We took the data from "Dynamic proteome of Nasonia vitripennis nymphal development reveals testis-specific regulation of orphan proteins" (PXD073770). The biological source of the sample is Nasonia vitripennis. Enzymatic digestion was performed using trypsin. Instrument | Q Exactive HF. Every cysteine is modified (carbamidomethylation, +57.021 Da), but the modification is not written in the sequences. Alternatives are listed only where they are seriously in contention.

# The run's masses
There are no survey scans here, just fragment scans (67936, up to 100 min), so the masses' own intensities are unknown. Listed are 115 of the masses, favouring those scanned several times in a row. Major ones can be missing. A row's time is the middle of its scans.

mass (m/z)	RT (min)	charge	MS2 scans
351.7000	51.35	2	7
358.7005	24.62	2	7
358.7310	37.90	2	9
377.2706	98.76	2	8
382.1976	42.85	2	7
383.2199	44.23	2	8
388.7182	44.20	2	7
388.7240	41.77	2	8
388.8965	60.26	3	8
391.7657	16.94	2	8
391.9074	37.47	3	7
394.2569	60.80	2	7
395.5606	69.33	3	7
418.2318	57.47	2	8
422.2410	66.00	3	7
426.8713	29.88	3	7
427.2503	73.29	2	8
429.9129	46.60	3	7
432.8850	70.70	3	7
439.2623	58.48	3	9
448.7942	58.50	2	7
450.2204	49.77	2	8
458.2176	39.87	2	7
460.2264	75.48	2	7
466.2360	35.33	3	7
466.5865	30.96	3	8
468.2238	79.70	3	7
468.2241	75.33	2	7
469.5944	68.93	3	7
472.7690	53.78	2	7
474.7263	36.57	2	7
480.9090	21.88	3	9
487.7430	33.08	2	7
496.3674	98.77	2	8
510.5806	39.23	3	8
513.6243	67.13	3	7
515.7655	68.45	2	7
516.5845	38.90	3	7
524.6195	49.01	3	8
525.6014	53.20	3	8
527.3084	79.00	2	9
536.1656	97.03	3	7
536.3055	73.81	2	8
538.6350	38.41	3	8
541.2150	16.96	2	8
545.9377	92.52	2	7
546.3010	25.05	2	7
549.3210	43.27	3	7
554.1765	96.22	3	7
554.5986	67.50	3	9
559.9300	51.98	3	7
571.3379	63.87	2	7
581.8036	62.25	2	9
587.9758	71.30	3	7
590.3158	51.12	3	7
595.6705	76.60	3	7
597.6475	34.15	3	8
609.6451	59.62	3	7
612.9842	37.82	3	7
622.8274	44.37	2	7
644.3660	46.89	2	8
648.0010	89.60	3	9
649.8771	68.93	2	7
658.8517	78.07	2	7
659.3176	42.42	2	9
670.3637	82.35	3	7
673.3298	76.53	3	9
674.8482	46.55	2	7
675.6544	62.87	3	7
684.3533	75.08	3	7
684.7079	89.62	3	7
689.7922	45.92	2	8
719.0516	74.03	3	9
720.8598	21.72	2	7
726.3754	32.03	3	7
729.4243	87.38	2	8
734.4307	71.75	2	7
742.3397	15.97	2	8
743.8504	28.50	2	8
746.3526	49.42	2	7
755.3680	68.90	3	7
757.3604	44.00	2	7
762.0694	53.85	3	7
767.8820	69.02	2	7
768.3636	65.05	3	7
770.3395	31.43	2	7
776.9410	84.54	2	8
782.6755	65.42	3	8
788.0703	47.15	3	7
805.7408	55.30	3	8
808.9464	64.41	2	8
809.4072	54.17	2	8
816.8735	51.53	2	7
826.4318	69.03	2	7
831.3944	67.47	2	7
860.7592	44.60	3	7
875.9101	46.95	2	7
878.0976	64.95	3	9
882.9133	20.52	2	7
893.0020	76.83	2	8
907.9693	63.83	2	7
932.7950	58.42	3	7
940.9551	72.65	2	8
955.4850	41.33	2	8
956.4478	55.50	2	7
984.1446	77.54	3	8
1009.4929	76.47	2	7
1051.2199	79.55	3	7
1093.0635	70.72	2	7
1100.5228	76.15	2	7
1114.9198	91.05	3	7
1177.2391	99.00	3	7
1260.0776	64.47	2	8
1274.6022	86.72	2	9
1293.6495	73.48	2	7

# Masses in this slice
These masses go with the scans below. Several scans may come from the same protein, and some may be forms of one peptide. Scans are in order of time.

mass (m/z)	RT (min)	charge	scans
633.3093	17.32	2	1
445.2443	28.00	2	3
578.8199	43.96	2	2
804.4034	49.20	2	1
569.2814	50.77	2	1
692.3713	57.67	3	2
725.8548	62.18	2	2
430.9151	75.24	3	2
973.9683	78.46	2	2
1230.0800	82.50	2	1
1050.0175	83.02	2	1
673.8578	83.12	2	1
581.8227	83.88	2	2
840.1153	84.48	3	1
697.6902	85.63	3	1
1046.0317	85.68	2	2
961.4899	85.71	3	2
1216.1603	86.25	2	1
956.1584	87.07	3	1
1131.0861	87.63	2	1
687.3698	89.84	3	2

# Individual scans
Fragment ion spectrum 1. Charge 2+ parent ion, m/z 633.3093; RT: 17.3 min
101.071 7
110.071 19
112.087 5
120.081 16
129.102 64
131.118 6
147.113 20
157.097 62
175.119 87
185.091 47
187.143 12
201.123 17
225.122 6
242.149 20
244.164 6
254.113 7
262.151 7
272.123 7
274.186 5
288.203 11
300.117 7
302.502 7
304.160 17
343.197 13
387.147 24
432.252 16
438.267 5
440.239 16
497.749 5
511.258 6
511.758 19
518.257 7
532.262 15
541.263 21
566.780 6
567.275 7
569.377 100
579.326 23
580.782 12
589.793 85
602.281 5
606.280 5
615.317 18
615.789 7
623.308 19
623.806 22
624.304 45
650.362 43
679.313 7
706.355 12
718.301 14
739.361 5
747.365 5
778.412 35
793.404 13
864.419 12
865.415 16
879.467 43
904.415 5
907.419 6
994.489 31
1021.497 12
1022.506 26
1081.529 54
Fragment matches: 175.119 y1 | 304.160 y2 | 432.252 y3 | 579.326 y4 | 650.362 y5 | 778.412 y6 | 879.467 y7 | 440.239 y7++ | 994.489 y8 | 497.749 y8++ | 1081.529 y9 | 541.263 y9++ | 589.793 y10++ | 185.091 b2 | 272.123 b3 | 387.147 b4 | 532.262 y9-H2O++ | 580.782 y10-H2O++ | 254.113 b3-H2O | 157.097 a2 | 624.304 p-H2O++ | 300.117 internal PSD | 101.071 immonium Q | 112.087 immonium R-NH3 | 120.081 immonium F
Best match: SPSDTQAFKER, confident

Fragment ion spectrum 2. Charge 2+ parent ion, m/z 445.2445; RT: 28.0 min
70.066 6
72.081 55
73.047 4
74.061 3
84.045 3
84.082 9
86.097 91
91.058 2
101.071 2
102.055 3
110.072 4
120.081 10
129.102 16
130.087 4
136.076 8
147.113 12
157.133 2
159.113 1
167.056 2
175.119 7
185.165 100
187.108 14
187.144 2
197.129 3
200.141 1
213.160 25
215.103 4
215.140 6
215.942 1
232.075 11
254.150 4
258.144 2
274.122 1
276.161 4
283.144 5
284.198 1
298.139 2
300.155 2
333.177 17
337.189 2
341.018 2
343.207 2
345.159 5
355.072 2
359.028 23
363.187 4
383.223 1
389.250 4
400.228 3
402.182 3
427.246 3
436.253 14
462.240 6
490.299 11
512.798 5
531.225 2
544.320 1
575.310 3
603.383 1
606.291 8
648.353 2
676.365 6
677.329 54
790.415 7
Fragment matches: 147.113 y1 | 333.177 y3 | 606.291 y5 | 677.329 y6 | 790.415 y7 | 213.160 b2 | 284.198 b3 | 129.102 y1-H2O | 130.087 y1-NH3 | 258.144 y2-H2O | 185.165 a2 | 232.075 internal AC | 274.122 internal CI | 300.155 internal IGE | 345.159 internal IAC | 402.182 internal ACIG | 72.081 immonium V | 84.045 immonium E-H2O | 84.082 immonium K-NH3 | 86.097 immonium L/I | 102.055 immonium E
Best match: VIACIGEK, confident

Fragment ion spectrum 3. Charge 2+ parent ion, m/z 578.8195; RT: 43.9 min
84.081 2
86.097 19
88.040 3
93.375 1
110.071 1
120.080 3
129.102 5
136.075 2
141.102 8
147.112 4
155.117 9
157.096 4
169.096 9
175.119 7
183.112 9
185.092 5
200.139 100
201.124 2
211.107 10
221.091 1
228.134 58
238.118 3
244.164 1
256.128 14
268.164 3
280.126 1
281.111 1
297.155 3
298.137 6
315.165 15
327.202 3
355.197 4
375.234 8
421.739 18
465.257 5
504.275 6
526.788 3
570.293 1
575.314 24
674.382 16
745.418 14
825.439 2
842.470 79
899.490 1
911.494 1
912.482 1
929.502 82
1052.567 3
Fragment matches: 175.119 y1 | 375.234 y3 | 504.275 y4 | 575.314 y5 | 674.382 y6 | 745.418 y7 | 842.470 y8 | 421.739 y8++ | 929.502 y9 | 465.257 y9++ | 228.134 b2 | 315.165 b3 | 825.439 y8-NH3 | 911.494 y9-H2O | 912.482 y9-NH3 | 211.107 b2-NH3 | 297.155 b3-H2O | 298.137 b3-NH3 | 200.139 a2 | 141.102 internal PA-CO | 157.096 internal SP-CO | 169.096 internal PA | 183.112 internal IS-H2O | 185.092 internal SP | 201.124 internal IS | 238.118 internal SPA-H2O | 256.128 internal SPA | 268.164 internal PAV | 355.197 internal SPAV | 86.097 immonium L/I
Best match: NISPAVAESIR, confident

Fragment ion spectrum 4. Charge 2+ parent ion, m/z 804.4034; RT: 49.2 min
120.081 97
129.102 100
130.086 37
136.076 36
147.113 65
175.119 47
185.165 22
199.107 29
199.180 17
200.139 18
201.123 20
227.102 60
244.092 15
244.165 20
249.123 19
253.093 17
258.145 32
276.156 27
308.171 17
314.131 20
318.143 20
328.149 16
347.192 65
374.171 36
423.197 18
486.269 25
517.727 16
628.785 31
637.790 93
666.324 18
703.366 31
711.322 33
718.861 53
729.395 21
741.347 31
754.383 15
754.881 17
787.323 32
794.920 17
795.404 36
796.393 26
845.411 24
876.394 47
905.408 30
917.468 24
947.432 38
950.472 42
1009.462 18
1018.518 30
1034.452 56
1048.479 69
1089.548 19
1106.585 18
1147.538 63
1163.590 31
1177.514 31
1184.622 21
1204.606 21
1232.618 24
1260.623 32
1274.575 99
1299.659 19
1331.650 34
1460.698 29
Fragment matches: 147.113 y1 | 276.156 y2 | 347.192 y3 | 905.408 b8 | 1034.452 b9 | 517.727 b9++ | 1147.538 b10 | 1260.623 b11 | 1331.650 b12 | 666.324 b12++ | 1460.698 b13 | 129.102 y1-H2O | 130.086 y1-NH3 | 258.145 y2-H2O | 1232.618 a11 | 795.404 p-NH3++ | 120.081 immonium F
Best match: RNVFGESDELIAEK at M+1, confident

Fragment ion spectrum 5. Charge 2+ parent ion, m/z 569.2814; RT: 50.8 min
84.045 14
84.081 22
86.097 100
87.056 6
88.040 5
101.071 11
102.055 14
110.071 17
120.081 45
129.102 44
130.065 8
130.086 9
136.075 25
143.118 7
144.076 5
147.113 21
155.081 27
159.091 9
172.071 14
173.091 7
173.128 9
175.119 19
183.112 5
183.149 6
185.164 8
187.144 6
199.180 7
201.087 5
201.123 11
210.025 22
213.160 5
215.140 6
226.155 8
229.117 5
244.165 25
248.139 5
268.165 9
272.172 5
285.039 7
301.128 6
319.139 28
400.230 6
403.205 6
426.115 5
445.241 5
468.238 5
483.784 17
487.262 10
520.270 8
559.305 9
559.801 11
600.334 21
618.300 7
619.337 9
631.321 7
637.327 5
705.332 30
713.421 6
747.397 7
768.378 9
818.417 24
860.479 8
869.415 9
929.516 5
Fragment matches: 175.119 y1 | 400.230 y3 | 487.262 y4 | 618.300 y5 | 705.332 y6 | 818.417 y7 | 172.071 b2 | 319.139 b3 | 301.128 b3-H2O | 87.056 a1 | 144.076 a2 | 84.045 immonium Q-NH3 | 86.097 immonium L/I | 101.071 immonium Q | 120.081 immonium F
Best match: NGFLSMSPQR at M+1, confident

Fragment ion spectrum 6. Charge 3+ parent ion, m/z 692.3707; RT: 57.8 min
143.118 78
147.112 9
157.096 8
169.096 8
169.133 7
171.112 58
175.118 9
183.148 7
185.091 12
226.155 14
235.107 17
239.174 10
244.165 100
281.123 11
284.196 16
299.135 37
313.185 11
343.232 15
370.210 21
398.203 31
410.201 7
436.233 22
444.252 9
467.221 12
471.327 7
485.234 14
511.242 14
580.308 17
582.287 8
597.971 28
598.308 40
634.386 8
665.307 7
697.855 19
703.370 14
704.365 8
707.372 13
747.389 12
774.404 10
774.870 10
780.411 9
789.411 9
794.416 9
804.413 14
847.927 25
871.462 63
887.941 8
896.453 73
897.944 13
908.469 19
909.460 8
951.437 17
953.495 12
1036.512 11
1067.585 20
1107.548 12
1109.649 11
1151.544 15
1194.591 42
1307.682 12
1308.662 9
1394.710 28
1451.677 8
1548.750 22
Fragment matches: 147.112 y1 | 244.165 y2 | 343.232 y3 | 471.327 y4 | 634.386 y5 | 794.416 y6 | 908.469 y7 | 1036.512 y8 | 1107.548 y9 | 1194.591 y10 | 1307.682 y11 | 1394.710 y12 | 697.855 y12++ | 747.389 y13++ | 804.413 y14++ | 847.927 y15++ | 896.453 y16++ | 597.971 y16+++ | 171.112 b2 | 284.196 b3 | 226.155 y2-H2O | 887.941 y16-NH3++ | 143.118 a2 | 157.096 internal PS-CO | 185.091 internal PS | 281.123 internal PSN-H2O | 299.135 internal PSN | 398.203 internal PSNV | 485.234 internal PSNVS | 598.308 y16+++ iso1
Best match: GILPSNVSISAQNCYKVPK, confident

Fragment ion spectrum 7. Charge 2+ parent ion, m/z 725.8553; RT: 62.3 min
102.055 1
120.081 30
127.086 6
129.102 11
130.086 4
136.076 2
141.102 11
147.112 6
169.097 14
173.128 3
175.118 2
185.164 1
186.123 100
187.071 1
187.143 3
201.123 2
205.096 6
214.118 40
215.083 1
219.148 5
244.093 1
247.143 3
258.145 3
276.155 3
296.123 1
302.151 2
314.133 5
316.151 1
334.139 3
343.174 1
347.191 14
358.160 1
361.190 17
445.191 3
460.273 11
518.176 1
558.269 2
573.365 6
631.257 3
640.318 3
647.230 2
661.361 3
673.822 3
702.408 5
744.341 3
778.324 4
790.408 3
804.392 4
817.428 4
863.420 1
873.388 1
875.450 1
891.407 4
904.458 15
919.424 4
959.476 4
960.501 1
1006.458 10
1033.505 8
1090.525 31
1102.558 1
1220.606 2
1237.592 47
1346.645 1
Fragment matches: 147.112 y1 | 276.155 y2 | 347.191 y3 | 460.273 y4 | 573.365 y5 | 702.408 y6 | 817.428 y7 | 904.458 y8 | 1033.505 y9 | 1090.525 y10 | 1237.592 y11 | 214.118 b2 | 361.190 b3 | 129.102 y1-H2O | 130.086 y1-NH3 | 258.145 y2-H2O | 343.174 b3-H2O | 186.123 a2 | 187.071 internal GE | 205.096 internal FG | 219.148 internal VF-CO | 247.143 internal VF | 334.139 internal FGE | 358.160 internal DEL | 445.191 internal SDEL | 102.055 immonium E | 120.081 immonium F
Best match: NVFGESDELIAEK, confident

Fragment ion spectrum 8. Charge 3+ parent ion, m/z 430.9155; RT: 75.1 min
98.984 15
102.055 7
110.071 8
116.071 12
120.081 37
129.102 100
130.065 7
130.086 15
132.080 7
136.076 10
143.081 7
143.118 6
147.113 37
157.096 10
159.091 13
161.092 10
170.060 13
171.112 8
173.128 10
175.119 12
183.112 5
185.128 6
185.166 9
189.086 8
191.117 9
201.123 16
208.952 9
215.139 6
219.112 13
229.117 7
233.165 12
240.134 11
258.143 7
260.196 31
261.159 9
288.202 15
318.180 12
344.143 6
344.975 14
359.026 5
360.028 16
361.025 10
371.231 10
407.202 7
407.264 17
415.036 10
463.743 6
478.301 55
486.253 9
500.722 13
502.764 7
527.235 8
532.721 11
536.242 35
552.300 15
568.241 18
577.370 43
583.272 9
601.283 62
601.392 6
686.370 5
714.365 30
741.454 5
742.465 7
Fragment matches: 147.113 y1 | 260.196 y2 | 407.264 y3 | 478.301 y4 | 577.370 y5 | 258.143 b2 | 371.231 b3 | 486.253 b4 | 601.283 b5 | 714.365 b6 | 129.102 y1-H2O | 130.086 y1-NH3 | 240.134 b2-H2O | 583.272 b5-H2O | 686.370 a6 | 318.180 internal VAF | 344.143 internal IDD | 102.055 immonium E | 120.081 immonium F
Best match: KEIDDIVAFLK, confident

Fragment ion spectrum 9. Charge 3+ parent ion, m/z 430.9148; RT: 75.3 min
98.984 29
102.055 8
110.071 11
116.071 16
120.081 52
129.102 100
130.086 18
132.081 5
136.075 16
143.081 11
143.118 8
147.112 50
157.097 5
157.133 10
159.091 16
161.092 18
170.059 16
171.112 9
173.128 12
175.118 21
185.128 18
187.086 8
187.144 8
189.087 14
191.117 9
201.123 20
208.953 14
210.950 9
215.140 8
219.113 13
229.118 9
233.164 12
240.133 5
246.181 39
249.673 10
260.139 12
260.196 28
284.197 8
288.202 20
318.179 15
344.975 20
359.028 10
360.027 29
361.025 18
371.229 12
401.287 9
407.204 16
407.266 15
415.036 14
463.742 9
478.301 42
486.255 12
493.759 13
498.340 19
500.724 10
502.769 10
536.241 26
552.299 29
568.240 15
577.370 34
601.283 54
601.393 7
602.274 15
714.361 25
Same precursor as scan 8 and at about the same time. The peaks in common include that scan's b4, b5, b6, y1, y2, y3, y4 and y5.
Fragment matches: 147.112 y1 | 260.196 y2 | 407.266 y3 | 478.301 y4 | 577.370 y5 | 371.229 b3 | 486.255 b4 | 601.283 b5 | 714.361 b6 | 129.102 y1-H2O | 130.086 y1-NH3 | 240.133 b2-H2O | 284.197 internal IVA | 318.179 internal VAF | 102.055 immonium E | 120.081 immonium F
Best match: KEIDDIVAFLK, confident

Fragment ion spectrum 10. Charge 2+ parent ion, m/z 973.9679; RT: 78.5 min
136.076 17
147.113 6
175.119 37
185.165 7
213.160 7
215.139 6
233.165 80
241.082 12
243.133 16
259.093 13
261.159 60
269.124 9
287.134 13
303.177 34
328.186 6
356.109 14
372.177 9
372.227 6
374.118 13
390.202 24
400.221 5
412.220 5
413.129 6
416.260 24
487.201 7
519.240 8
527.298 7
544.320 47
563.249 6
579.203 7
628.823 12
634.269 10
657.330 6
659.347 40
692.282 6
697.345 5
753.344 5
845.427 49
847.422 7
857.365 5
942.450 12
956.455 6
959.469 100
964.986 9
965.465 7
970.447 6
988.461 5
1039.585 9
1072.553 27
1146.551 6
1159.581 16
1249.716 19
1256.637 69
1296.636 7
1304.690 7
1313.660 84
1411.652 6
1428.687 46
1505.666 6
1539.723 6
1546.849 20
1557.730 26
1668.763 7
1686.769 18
Fragment matches: 175.119 y1 | 303.177 y2 | 416.260 y3 | 544.320 y4 | 659.347 y5 | 845.427 y6 | 959.469 y7 | 1072.553 y8 | 1159.581 y9 | 1256.637 y10 | 628.823 y10++ | 1313.660 y11 | 657.330 y11++ | 1428.687 y12 | 1557.730 y13 | 1686.769 y14 | 261.159 b2 | 390.202 b3 | 519.240 b4 | 634.269 b5 | 988.461 b9 | 527.298 y4-NH3 | 942.450 y7-NH3 | 1296.636 y11-NH3 | 1411.652 y12-NH3 | 1539.723 y13-H2O | 1668.763 y14-H2O | 857.365 b8-H2O | 970.447 b9-H2O | 233.165 a2 | 215.139 internal LE-CO | 241.082 internal EE-H2O | 243.133 internal LE | 259.093 internal EE | 356.109 internal EED-H2O | 372.177 internal LEE | 374.118 internal EED | 412.220 internal PSLN | 487.201 internal LEED
Best match: FLEEDGPSLNWDQIQR, confident

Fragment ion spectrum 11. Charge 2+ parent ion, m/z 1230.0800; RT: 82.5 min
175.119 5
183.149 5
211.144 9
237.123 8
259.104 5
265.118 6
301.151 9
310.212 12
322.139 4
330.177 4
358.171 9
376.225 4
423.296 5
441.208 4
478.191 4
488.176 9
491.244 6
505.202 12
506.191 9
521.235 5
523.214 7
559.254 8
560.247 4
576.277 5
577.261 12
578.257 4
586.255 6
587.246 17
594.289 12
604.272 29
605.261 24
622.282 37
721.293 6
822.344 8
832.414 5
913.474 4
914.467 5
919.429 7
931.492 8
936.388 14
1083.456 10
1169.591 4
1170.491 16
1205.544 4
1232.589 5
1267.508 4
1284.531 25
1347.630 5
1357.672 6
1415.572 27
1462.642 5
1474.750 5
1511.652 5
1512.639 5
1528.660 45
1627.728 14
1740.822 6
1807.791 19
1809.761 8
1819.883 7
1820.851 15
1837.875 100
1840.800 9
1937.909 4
Fragment matches: 491.244 y4 | 721.293 y6 | 822.344 y7 | 936.388 y8 | 1083.456 y9 | 1170.491 y10 | 1284.531 y11 | 1415.572 y12 | 1528.660 y13 | 1627.728 y14 | 1740.822 y15 | 1837.875 y16 | 919.429 y16++ | 265.118 b2 | 322.139 b3 | 523.214 b5 | 622.282 b6 | 832.414 b8 | 931.492 b9 | 1267.508 y11-NH3 | 1820.851 y16-NH3 | 505.202 b5-H2O | 506.191 b5-NH3 | 604.272 b6-H2O | 605.261 b6-NH3 | 913.474 b9-H2O | 914.467 b9-NH3 | 237.123 a2 | 594.289 a6 | 183.149 internal PL-CO | 211.144 internal PL | 259.104 internal GSN | 301.151 internal SNV | 310.212 internal VPL | 358.171 internal GSNV | 423.296 internal PLVL | 478.191 internal FNTD
Best match: TYGSNVPLVLMNSFNTDDDTQK, probable

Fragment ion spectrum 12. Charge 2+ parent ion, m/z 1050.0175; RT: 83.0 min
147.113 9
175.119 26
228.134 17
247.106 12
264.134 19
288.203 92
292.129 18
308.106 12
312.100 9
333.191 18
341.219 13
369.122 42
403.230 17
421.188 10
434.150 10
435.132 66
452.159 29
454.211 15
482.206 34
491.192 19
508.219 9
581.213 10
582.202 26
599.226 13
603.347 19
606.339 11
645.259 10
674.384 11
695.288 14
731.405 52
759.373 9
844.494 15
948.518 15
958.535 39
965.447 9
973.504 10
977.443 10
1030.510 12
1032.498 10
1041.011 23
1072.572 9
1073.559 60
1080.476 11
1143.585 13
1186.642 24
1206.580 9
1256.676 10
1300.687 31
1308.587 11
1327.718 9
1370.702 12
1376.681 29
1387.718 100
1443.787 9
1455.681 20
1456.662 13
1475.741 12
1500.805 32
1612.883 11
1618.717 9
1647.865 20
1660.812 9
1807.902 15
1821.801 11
Fragment matches: 175.119 y1 | 288.203 y2 | 403.230 y3 | 603.347 y5 | 674.384 y6 | 731.405 y7 | 844.494 y8 | 958.535 y9 | 1073.559 y10 | 1186.642 y11 | 1300.687 y12 | 1387.718 y13 | 1500.805 y14 | 1647.865 y15 | 1807.902 y16 | 292.129 b2 | 452.159 b3 | 599.226 b4 | 1370.702 y13-NH3 | 434.150 b3-H2O | 435.132 b3-NH3 | 581.213 b4-H2O | 582.202 b4-NH3 | 695.288 b5-NH3 | 264.134 a2 | 1041.011 p-H2O++ | 228.134 internal NI | 308.106 internal CF | 421.188 internal CFI | 508.219 internal CFIS
Best match: QYCFISNIDNLGATVDLR, confident

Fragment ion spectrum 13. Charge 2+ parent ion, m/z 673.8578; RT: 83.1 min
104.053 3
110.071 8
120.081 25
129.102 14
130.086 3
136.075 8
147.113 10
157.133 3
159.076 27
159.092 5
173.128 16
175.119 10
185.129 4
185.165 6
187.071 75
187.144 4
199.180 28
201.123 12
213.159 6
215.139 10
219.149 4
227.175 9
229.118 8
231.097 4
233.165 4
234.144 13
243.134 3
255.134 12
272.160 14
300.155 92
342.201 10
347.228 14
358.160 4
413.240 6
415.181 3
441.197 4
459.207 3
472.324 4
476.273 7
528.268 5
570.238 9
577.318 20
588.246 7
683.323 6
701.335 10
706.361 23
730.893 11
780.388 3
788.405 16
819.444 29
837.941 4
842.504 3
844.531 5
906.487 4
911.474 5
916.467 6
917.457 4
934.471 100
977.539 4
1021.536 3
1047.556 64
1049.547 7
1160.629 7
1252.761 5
Fragment matches: 147.113 y1 | 234.144 y2 | 347.228 y3 | 476.273 y4 | 577.318 y5 | 706.361 y6 | 819.444 y7 | 934.471 y8 | 1047.556 y9 | 1160.629 y10 | 187.071 b2 | 300.155 b3 | 413.240 b4 | 528.268 b5 | 129.102 y1-H2O | 130.086 y1-NH3 | 916.467 y8-H2O | 159.076 a2 | 272.160 a3 | 157.133 internal AL-CO | 173.128 internal LS-CO | 185.129 internal AL | 199.180 internal LI-CO | 201.123 internal LS | 215.139 internal LE-CO | 227.175 internal LI | 229.118 internal ID | 231.097 internal ET | 243.134 internal LE | 342.201 internal LID | 358.160 internal DLE | 459.207 internal DLET
Best match: DALIDLETELSK, confident

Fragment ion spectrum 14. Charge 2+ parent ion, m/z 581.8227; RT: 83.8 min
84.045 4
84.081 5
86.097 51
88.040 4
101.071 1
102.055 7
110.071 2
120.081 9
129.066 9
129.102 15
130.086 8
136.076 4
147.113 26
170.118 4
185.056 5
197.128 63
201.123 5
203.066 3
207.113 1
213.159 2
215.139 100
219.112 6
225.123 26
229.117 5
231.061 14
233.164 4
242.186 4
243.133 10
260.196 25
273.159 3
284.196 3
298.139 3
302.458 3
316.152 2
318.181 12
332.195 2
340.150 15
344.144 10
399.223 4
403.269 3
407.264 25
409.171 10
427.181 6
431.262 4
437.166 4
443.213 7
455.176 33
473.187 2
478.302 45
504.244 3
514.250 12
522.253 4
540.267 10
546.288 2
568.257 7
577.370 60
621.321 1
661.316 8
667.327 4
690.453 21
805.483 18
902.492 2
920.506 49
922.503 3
Compared with scan 9, this peptide measures about 128.09 Da lighter. Recurring here: scan 9's y1, y2, y3, y4 and y5. Shifted by that mass: scan 9's b3 to 243.133 (b2 here), b5 to 473.187 (b4 here).
Fragment matches: 147.113 y1 | 260.196 y2 | 407.264 y3 | 478.302 y4 | 577.370 y5 | 690.453 y6 | 805.483 y7 | 920.506 y8 | 243.133 b2 | 473.187 b4 | 129.102 y1-H2O | 130.086 y1-NH3 | 242.186 y2-H2O | 902.492 y8-H2O | 225.123 b2-H2O | 340.150 b3-H2O | 455.176 b4-H2O | 568.257 b5-H2O | 667.327 b6-H2O | 102.055 a1 | 215.139 a2 | 201.123 internal ID-CO | 203.066 internal DD-CO | 213.159 internal IV | 219.112 internal AF | 229.117 internal ID | 231.061 internal DD | 284.196 internal IVA | 318.181 internal VAF | 332.195 internal AFL | 344.144 internal IDD | 399.223 internal DIVA | 431.262 internal IVAF | 443.213 internal DDIV | 84.045 immonium E-H2O | 84.081 immonium K-NH3 | 86.097 immonium L/I | 88.040 immonium D | 120.081 immonium F
Best match: EIDDIVAFLK, confident

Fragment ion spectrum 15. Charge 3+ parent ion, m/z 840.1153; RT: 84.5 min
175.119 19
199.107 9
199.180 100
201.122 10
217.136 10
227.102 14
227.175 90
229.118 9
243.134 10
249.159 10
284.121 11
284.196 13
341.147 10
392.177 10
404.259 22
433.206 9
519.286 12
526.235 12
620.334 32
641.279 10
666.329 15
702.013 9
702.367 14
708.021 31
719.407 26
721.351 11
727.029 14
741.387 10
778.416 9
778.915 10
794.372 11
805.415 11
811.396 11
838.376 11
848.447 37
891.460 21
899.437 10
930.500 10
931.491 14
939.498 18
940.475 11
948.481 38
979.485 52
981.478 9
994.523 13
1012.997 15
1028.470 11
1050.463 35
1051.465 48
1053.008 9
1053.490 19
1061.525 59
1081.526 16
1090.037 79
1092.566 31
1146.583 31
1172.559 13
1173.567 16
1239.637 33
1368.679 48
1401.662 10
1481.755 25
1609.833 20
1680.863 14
Fragment matches: 175.119 y1 | 404.259 y3 | 519.286 y4 | 620.334 y5 | 719.407 y6 | 848.447 y7 | 979.485 y8 | 1092.566 y9 | 1239.637 y10 | 1368.679 y11 | 1481.755 y12 | 741.387 y12++ | 1609.833 y13 | 805.415 y13++ | 1680.863 y14 | 891.460 y15++ | 948.481 y16++ | 1012.997 y17++ | 1061.525 y18++ | 1090.037 y19++ | 727.029 y19+++ | 1146.583 y20++ | 227.175 b2 | 702.367 y6-NH3 | 1053.008 y18-NH3++ | 1081.526 y19-NH3++ | 199.180 a2 | 199.107 internal PE-CO | 201.122 internal VT | 227.102 internal PE | 229.118 internal EV | 243.134 internal IE | 284.121 internal GPE | 284.196 internal LLG | 341.147 internal PEN
Best match: LLLGPENTAQIEFLMEVTDKTR, confident

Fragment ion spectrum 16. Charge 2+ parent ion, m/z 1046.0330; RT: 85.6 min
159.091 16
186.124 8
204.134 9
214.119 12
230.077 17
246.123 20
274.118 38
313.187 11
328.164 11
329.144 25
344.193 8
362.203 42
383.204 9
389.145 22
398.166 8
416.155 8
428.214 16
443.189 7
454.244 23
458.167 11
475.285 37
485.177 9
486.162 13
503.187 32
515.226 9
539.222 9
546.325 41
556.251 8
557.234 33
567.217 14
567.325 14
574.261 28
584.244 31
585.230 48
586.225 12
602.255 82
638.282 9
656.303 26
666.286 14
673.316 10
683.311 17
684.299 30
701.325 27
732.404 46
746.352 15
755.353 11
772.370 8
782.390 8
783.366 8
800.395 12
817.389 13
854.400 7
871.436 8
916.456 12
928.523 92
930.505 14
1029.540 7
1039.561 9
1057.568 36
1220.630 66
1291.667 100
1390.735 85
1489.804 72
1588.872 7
Fragment matches: 204.134 y2 | 362.203 y4 | 475.285 y5 | 546.325 y6 | 732.404 y7 | 928.523 y9 | 1057.568 y10 | 1220.630 y11 | 1291.667 y12 | 1390.735 y13 | 1489.804 y14 | 1588.872 y15 | 274.118 b2 | 389.145 b3 | 503.187 b4 | 602.255 b5 | 701.325 b6 | 800.395 b7 | 871.436 b8 | 186.124 y2-H2O | 344.193 y4-H2O | 1039.561 y10-H2O | 485.177 b4-H2O | 486.162 b4-NH3 | 584.244 b5-H2O | 585.230 b5-NH3 | 683.311 b6-H2O | 684.299 b6-NH3 | 782.390 b7-H2O | 783.366 b7-NH3 | 854.400 b8-NH3 | 246.123 a2 | 574.261 a5 | 214.119 internal NV | 230.077 internal DN | 313.187 internal NVV | 329.144 internal DNV | 383.204 internal PVW | 416.155 internal WDN | 428.214 internal DNVV | 454.244 internal PVWA | 515.226 internal WDNV | 567.325 internal PVWAI | 159.091 immonium W
Best match: SWDNVVVAYEPVWAIGTGK, confident

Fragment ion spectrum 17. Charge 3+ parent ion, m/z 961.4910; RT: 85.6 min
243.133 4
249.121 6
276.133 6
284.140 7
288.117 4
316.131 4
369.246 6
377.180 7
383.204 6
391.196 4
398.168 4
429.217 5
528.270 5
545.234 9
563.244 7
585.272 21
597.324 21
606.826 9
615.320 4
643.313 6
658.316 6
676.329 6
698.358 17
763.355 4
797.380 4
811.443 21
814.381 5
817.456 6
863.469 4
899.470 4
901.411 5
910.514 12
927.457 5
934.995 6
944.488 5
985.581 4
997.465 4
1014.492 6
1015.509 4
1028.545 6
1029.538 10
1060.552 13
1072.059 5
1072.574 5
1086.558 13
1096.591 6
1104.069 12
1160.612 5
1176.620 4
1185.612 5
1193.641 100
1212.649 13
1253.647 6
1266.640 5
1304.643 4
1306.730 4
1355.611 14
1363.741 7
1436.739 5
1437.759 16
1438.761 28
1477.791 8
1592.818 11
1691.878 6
Fragment matches: 391.196 y3 | 585.272 y5 | 698.358 y6 | 811.443 y7 | 910.514 y8 | 1096.591 y9 | 1193.641 y10 | 597.324 y10++ | 1306.730 y11 | 1363.741 y12 | 1477.791 y13 | 1592.818 y14 | 1691.878 y15 | 1060.552 y19++ | 1104.069 y20++ | 1160.612 y21++ | 1253.647 y23++ | 276.133 b3 | 377.180 b4 | 563.244 b6 | 676.329 b7 | 763.355 b8 | 284.140 y5-H2O++ | 1176.620 y10-NH3 | 545.234 b6-H2O | 658.316 b7-H2O | 1014.492 b11-CH4SO | 243.133 internal EI | 249.121 internal FT | 288.117 internal TGE | 316.131 internal PAM[Oxidation] | 429.217 internal PAM[Oxidation]L | 643.313 internal PAM[Oxidation]LVD
Best match: GAFTGEISPAM[Oxidation]LVDNGIPWVIIGHSER, confident

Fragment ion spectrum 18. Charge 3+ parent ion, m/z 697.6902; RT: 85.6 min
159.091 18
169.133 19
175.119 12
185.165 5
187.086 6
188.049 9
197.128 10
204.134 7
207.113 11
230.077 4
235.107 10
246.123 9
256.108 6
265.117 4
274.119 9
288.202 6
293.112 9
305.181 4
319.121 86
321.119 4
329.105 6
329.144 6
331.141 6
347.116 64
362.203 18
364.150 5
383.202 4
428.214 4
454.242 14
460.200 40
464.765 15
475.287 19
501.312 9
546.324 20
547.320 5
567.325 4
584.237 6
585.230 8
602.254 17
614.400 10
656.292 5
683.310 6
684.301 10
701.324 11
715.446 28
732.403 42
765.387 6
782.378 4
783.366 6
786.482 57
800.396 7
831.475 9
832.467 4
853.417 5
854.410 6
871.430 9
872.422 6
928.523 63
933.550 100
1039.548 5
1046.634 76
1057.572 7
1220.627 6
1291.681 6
The same neutral mass as scan 16, at another charge and at about the same time. Shared peaks include that scan's y2, y4, y5, y6, y7, y9, y10 and y11.
Fragment matches: 204.134 y2 | 305.181 y3 | 362.203 y4 | 475.287 y5 | 546.324 y6 | 732.403 y7 | 831.475 y8 | 928.523 y9 | 464.765 y9++ | 1057.572 y10 | 1220.627 y11 | 274.119 b2 | 602.254 b5 | 701.324 b6 | 800.396 b7 | 871.430 b8 | 1039.548 y10-H2O | 256.108 b2-H2O | 585.230 b5-NH3 | 683.310 b6-H2O | 684.301 b6-NH3 | 782.378 b7-H2O | 783.366 b7-NH3 | 853.417 b8-H2O | 854.410 b8-NH3 | 246.123 a2 | 329.144 internal DNV | 364.150 internal AYE | 428.214 internal DNVV | 454.242 internal PVWA | 567.325 internal PVWAI | 159.091 immonium W
Best match: SWDNVVVAYEPVWAIGTGK, confident
Probable co-eluting peptide: CWLFATLNVIR [z=2] - 175.119 y1 | 288.202 y2 | 347.116 b2 | 460.200 b3 | 501.312 y4 | 614.400 y5 | 715.446 y6 | 786.482 y7 | 933.550 y8 | 1046.634 y9

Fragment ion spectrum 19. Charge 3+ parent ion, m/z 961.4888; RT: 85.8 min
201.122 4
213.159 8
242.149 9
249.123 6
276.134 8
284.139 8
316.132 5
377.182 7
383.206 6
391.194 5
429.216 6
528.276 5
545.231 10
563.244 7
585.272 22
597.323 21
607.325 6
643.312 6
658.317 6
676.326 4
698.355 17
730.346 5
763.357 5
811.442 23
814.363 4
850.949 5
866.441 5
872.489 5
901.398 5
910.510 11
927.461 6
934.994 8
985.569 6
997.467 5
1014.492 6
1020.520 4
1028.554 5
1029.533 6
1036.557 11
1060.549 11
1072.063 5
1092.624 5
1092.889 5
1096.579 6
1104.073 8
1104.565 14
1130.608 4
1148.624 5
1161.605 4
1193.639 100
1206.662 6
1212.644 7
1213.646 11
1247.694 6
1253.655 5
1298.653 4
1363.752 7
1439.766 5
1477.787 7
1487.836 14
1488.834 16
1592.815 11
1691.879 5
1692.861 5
Same precursor as scan 17 and at about the same time. Shared peaks include scan 17's y10, y10++, y12, y13, y14, y15, y19++ and y20++.
Fragment matches: 391.194 y3 | 585.272 y5 | 698.355 y6 | 811.442 y7 | 910.510 y8 | 1096.579 y9 | 1193.639 y10 | 597.323 y10++ | 1363.752 y12 | 1477.787 y13 | 1592.815 y14 | 1691.879 y15 | 1060.549 y19++ | 1104.073 y20++ | 276.134 b3 | 377.182 b4 | 563.244 b6 | 676.326 b7 | 763.357 b8 | 1028.554 y19-CH4SO++ | 1072.063 y20-CH4SO++ | 545.231 b6-H2O | 658.317 b7-H2O | 1014.492 b11-CH4SO | 201.122 internal IS | 213.159 internal LV | 249.123 internal FT | 284.139 internal PW | 316.132 internal PAM[Oxidation] | 383.206 internal PWV | 429.216 internal PAM[Oxidation]L | 643.312 internal PAM[Oxidation]LVD
Best match: GAFTGEISPAM[Oxidation]LVDNGIPWVIIGHSER, confident

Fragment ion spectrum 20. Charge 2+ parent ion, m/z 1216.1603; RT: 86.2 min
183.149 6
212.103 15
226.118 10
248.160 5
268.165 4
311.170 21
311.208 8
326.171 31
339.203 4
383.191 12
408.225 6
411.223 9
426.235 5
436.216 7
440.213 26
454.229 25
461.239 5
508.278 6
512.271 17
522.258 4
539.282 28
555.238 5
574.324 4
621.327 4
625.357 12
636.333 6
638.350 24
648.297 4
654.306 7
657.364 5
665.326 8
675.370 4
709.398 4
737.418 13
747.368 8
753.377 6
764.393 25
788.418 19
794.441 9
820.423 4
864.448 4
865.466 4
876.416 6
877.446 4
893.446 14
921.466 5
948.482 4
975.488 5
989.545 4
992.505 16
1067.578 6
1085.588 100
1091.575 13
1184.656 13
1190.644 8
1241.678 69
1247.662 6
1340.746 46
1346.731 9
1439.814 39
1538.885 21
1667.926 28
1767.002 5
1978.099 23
Fragment matches: 248.160 y2 | 411.223 y3 | 512.271 y4 | 625.357 y5 | 788.418 y6 | 1085.588 y9 | 1184.656 y10 | 1241.678 y11 | 1340.746 y12 | 1439.814 y13 | 1538.885 y14 | 1667.926 y15 | 1767.002 y16 | 1978.099 y18 | 989.545 y18++ | 226.118 b3 | 339.203 b4 | 454.229 b5 | 665.326 b7 | 764.393 b8 | 992.505 b10 | 1091.575 b11 | 1190.644 b12 | 1247.662 b13 | 1346.731 b14 | 1067.578 y9-H2O | 436.216 b5-H2O | 648.297 b7-NH3 | 747.368 b8-NH3 | 876.416 b9-NH3 | 311.208 a4 | 426.235 a5 | 212.103 internal PN | 268.165 internal GPL | 311.170 internal PNV | 326.171 internal PLD | 383.191 internal GPLD | 440.213 internal LDPN | 461.239 internal PSIY | 539.282 internal PNVEV | 574.324 internal PSIYL | 636.333 internal PLDPNV | 638.350 internal PNVEVV | 675.370 internal PSIYLT
Best match: AGPLDPNVEVVVGVPSIYLTYTK, confident

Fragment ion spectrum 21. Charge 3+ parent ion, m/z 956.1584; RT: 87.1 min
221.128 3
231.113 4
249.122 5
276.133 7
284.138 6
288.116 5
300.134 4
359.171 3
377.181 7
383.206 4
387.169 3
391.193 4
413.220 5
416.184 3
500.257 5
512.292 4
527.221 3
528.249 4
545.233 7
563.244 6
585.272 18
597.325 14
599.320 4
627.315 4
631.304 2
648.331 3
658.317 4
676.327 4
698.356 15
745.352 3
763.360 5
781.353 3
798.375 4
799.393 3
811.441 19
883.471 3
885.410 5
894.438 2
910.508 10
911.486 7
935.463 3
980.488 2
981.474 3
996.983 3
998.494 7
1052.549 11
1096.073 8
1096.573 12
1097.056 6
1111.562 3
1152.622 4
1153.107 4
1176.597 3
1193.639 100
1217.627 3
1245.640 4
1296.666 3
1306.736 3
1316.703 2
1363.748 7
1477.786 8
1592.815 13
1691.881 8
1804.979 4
Compared with scan 19, this peptide measures about 15.99 Da lighter. The peaks in common include that scan's y7, y8, y10, y10++, y12, y13, y14 and y15. Moved by the same mass, divided by the ion's charge: scan 19's y19++ to 1052.549, y20++ to 1096.073.
Fragment matches: 391.193 y3 | 528.249 y4 | 585.272 y5 | 698.356 y6 | 811.441 y7 | 910.508 y8 | 1193.639 y10 | 597.325 y10++ | 1306.736 y11 | 1363.748 y12 | 1477.786 y13 | 1592.815 y14 | 1691.881 y15 | 1804.979 y16 | 1052.549 y19++ | 1096.073 y20++ | 1245.640 y23++ | 276.133 b3 | 377.181 b4 | 563.244 b6 | 676.327 b7 | 763.360 b8 | 284.138 y5-H2O++ | 359.171 b4-H2O | 545.233 b6-H2O | 658.317 b7-H2O | 745.352 b8-H2O | 648.331 a7 | 221.128 internal FT-CO | 231.113 internal FT-H2O | 249.122 internal FT | 288.116 internal TGE | 383.206 internal PWV | 387.169 internal SPAM | 413.220 internal PAML | 512.292 internal PAMLV | 627.315 internal PAMLVD | 1096.573 y20++ iso1
Best match: GAFTGEISPAMLVDNGIPWVIIGHSER, confident

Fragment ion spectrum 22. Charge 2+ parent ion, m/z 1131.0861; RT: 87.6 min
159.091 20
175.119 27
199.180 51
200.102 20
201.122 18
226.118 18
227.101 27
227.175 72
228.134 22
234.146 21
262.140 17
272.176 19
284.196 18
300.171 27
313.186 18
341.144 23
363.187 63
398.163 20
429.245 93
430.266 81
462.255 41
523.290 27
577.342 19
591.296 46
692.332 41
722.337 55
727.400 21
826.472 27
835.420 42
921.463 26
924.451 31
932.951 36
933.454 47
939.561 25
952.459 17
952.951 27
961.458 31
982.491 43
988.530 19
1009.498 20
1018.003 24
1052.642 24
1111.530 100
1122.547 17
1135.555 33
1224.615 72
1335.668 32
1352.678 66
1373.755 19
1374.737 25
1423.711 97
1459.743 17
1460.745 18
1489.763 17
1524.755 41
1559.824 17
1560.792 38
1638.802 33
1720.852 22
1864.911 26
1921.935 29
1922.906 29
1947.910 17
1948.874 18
Against scan 15, this peptide measures about 257.17 Da lighter. Recurring here: scan 15's b2. Shifted by that mass: that scan's y10 to 982.491 (y8 here), y11 to 1111.530 (y9 here), y12 to 1224.615 (y10 here), y13 to 1352.678 (y11 here), y14 to 1423.711 (y12 here).
Fragment matches: 262.140 y2 | 363.187 y3 | 462.255 y4 | 591.296 y5 | 722.337 y6 | 835.420 y7 | 982.491 y8 | 1111.530 y9 | 1224.615 y10 | 1352.678 y11 | 1423.711 y12 | 1524.755 y13 | 1638.802 y14 | 1864.911 y16 | 932.951 y16++ | 961.458 y17++ | 1018.003 y18++ | 227.175 b2 | 952.459 y17-H2O++ | 952.951 y17-NH3++ | 1009.498 y18-NH3++ | 199.180 a2 | 200.102 internal AQ | 201.122 internal VT | 227.101 internal PE | 284.196 internal LLG | 313.186 internal AQI | 341.144 internal PEN | 933.454 y16++ iso1
Best match: LLLGPENTAQIEFLMEVTDK, confident

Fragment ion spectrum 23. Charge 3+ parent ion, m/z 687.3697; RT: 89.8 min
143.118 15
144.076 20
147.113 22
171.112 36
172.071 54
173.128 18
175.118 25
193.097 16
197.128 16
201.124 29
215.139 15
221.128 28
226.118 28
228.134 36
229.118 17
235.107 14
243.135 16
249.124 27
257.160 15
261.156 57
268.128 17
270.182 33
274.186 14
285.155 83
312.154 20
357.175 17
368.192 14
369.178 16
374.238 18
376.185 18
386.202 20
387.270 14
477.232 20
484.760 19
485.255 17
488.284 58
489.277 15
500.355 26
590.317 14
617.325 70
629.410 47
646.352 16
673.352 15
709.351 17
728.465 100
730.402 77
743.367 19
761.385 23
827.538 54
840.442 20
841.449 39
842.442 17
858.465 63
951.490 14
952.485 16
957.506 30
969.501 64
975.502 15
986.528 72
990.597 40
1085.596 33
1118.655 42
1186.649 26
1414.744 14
Fragment matches: 147.113 y1 | 261.156 y2 | 374.238 y3 | 488.284 y4 | 617.325 y5 | 730.402 y6 | 858.465 y7 | 986.528 y8 | 1085.596 y9 | 1186.649 y10 | 1414.744 y12 | 172.071 b2 | 285.155 b3 | 386.202 b4 | 646.352 b6 | 761.385 b7 | 975.502 b9 | 840.442 y7-H2O | 841.449 y7-NH3 | 969.501 y8-NH3 | 484.760 y8-H2O++ | 485.255 y8-NH3++ | 268.128 b3-NH3 | 368.192 b4-H2O | 369.178 b4-NH3 | 743.367 b7-H2O | 957.506 b9-H2O | 144.076 a2 | 257.160 a3 | 143.118 internal GL-CO | 171.112 internal GL | 173.128 internal TV-CO | 197.128 internal LT-H2O | 201.124 internal TV | 215.139 internal LT | 221.128 internal TF-CO | 228.134 internal VQ | 229.118 internal LD | 243.135 internal LE | 249.124 internal TF | 357.175 internal LEN | 376.185 internal FLD | 477.232 internal TFLD
Best match: NGLTFLDLTVQQLENLNK, confident

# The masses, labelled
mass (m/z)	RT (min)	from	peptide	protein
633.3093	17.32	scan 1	SPSDTQAFKER	UTP--glucose-1-phosphate uridylyltransferase (A0A7M7GF71)
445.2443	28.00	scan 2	VIACIGEK	Triosephosphate isomerase (A0A7M7IUE0)
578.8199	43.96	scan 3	NISPAVAESIR	Triosephosphate isomerase (A0A7M7IUE0)
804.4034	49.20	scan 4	RNVFGESDELIAEK at M+1	Triosephosphate isomerase (A0A7M7IUE0)
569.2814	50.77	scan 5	NGFLSMSPQR at M+1	UTP--glucose-1-phosphate uridylyltransferase (A0A7M7GF71)
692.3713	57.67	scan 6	GILPSNVSISAQNCYKVPK	Triosephosphate isomerase (A0A7M7IUE0)
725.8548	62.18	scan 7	NVFGESDELIAEK	Triosephosphate isomerase (A0A7M7IUE0)
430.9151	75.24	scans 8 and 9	KEIDDIVAFLK	Triosephosphate isomerase (A0A7M7IUE0)
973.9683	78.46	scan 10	FLEEDGPSLNWDQIQR	UTP--glucose-1-phosphate uridylyltransferase (A0A7M7GF71)
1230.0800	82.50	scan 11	TYGSNVPLVLMNSFNTDDDTQK	UTP--glucose-1-phosphate uridylyltransferase (A0A7M7GF71)
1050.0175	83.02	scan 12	QYCFISNIDNLGATVDLR	UTP--glucose-1-phosphate uridylyltransferase (A0A7M7GF71)
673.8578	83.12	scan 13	DALIDLETELSK	UTP--glucose-1-phosphate uridylyltransferase (A0A7M7GF71)
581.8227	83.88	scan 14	EIDDIVAFLK	Triosephosphate isomerase (A0A7M7IUE0)
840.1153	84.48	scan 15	LLLGPENTAQIEFLMEVTDKTR	UTP--glucose-1-phosphate uridylyltransferase (A0A7M7GF71)
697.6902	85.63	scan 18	SWDNVVVAYEPVWAIGTGK	Triosephosphate isomerase (A0A7M7IUE0)
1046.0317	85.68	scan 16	SWDNVVVAYEPVWAIGTGK	Triosephosphate isomerase (A0A7M7IUE0)
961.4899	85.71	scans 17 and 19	GAFTGEISPAM[Oxidation]LVDNGIPWVIIGHSER	Triosephosphate isomerase (A0A7M7IUE0)
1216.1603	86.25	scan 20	AGPLDPNVEVVVGVPSIYLTYTK	Triosephosphate isomerase (A0A7M7IUE0)
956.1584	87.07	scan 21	GAFTGEISPAMLVDNGIPWVIIGHSER	Triosephosphate isomerase (A0A7M7IUE0)
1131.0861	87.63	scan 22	LLLGPENTAQIEFLMEVTDK	UTP--glucose-1-phosphate uridylyltransferase (A0A7M7GF71)
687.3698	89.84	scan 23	NGLTFLDLTVQQLENLNK	UTP--glucose-1-phosphate uridylyltransferase (A0A7M7GF71)

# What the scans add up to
- Scans 1, 5, 10, 11, 12, 13, 15, 22 and 23: 9 peptides of UTP--glucose-1-phosphate uridylyltransferase (100122586, A0A7M7GF71). These scans cover residues 16-26, 30-41, 69-84, 137-176, 247-264, 268-289 and 415-424 of its 511 residues.
- Scans 2, 3, 4, 6, 7, 8, 9, 14, 16, 17, 18, 19, 20 and 21: 10 peptides of Triosephosphate isomerase (100114064, A0A7M7IUE0). These scans cover residues 18-111, 122-129, 155-173 and 194-204 of its 247 residues.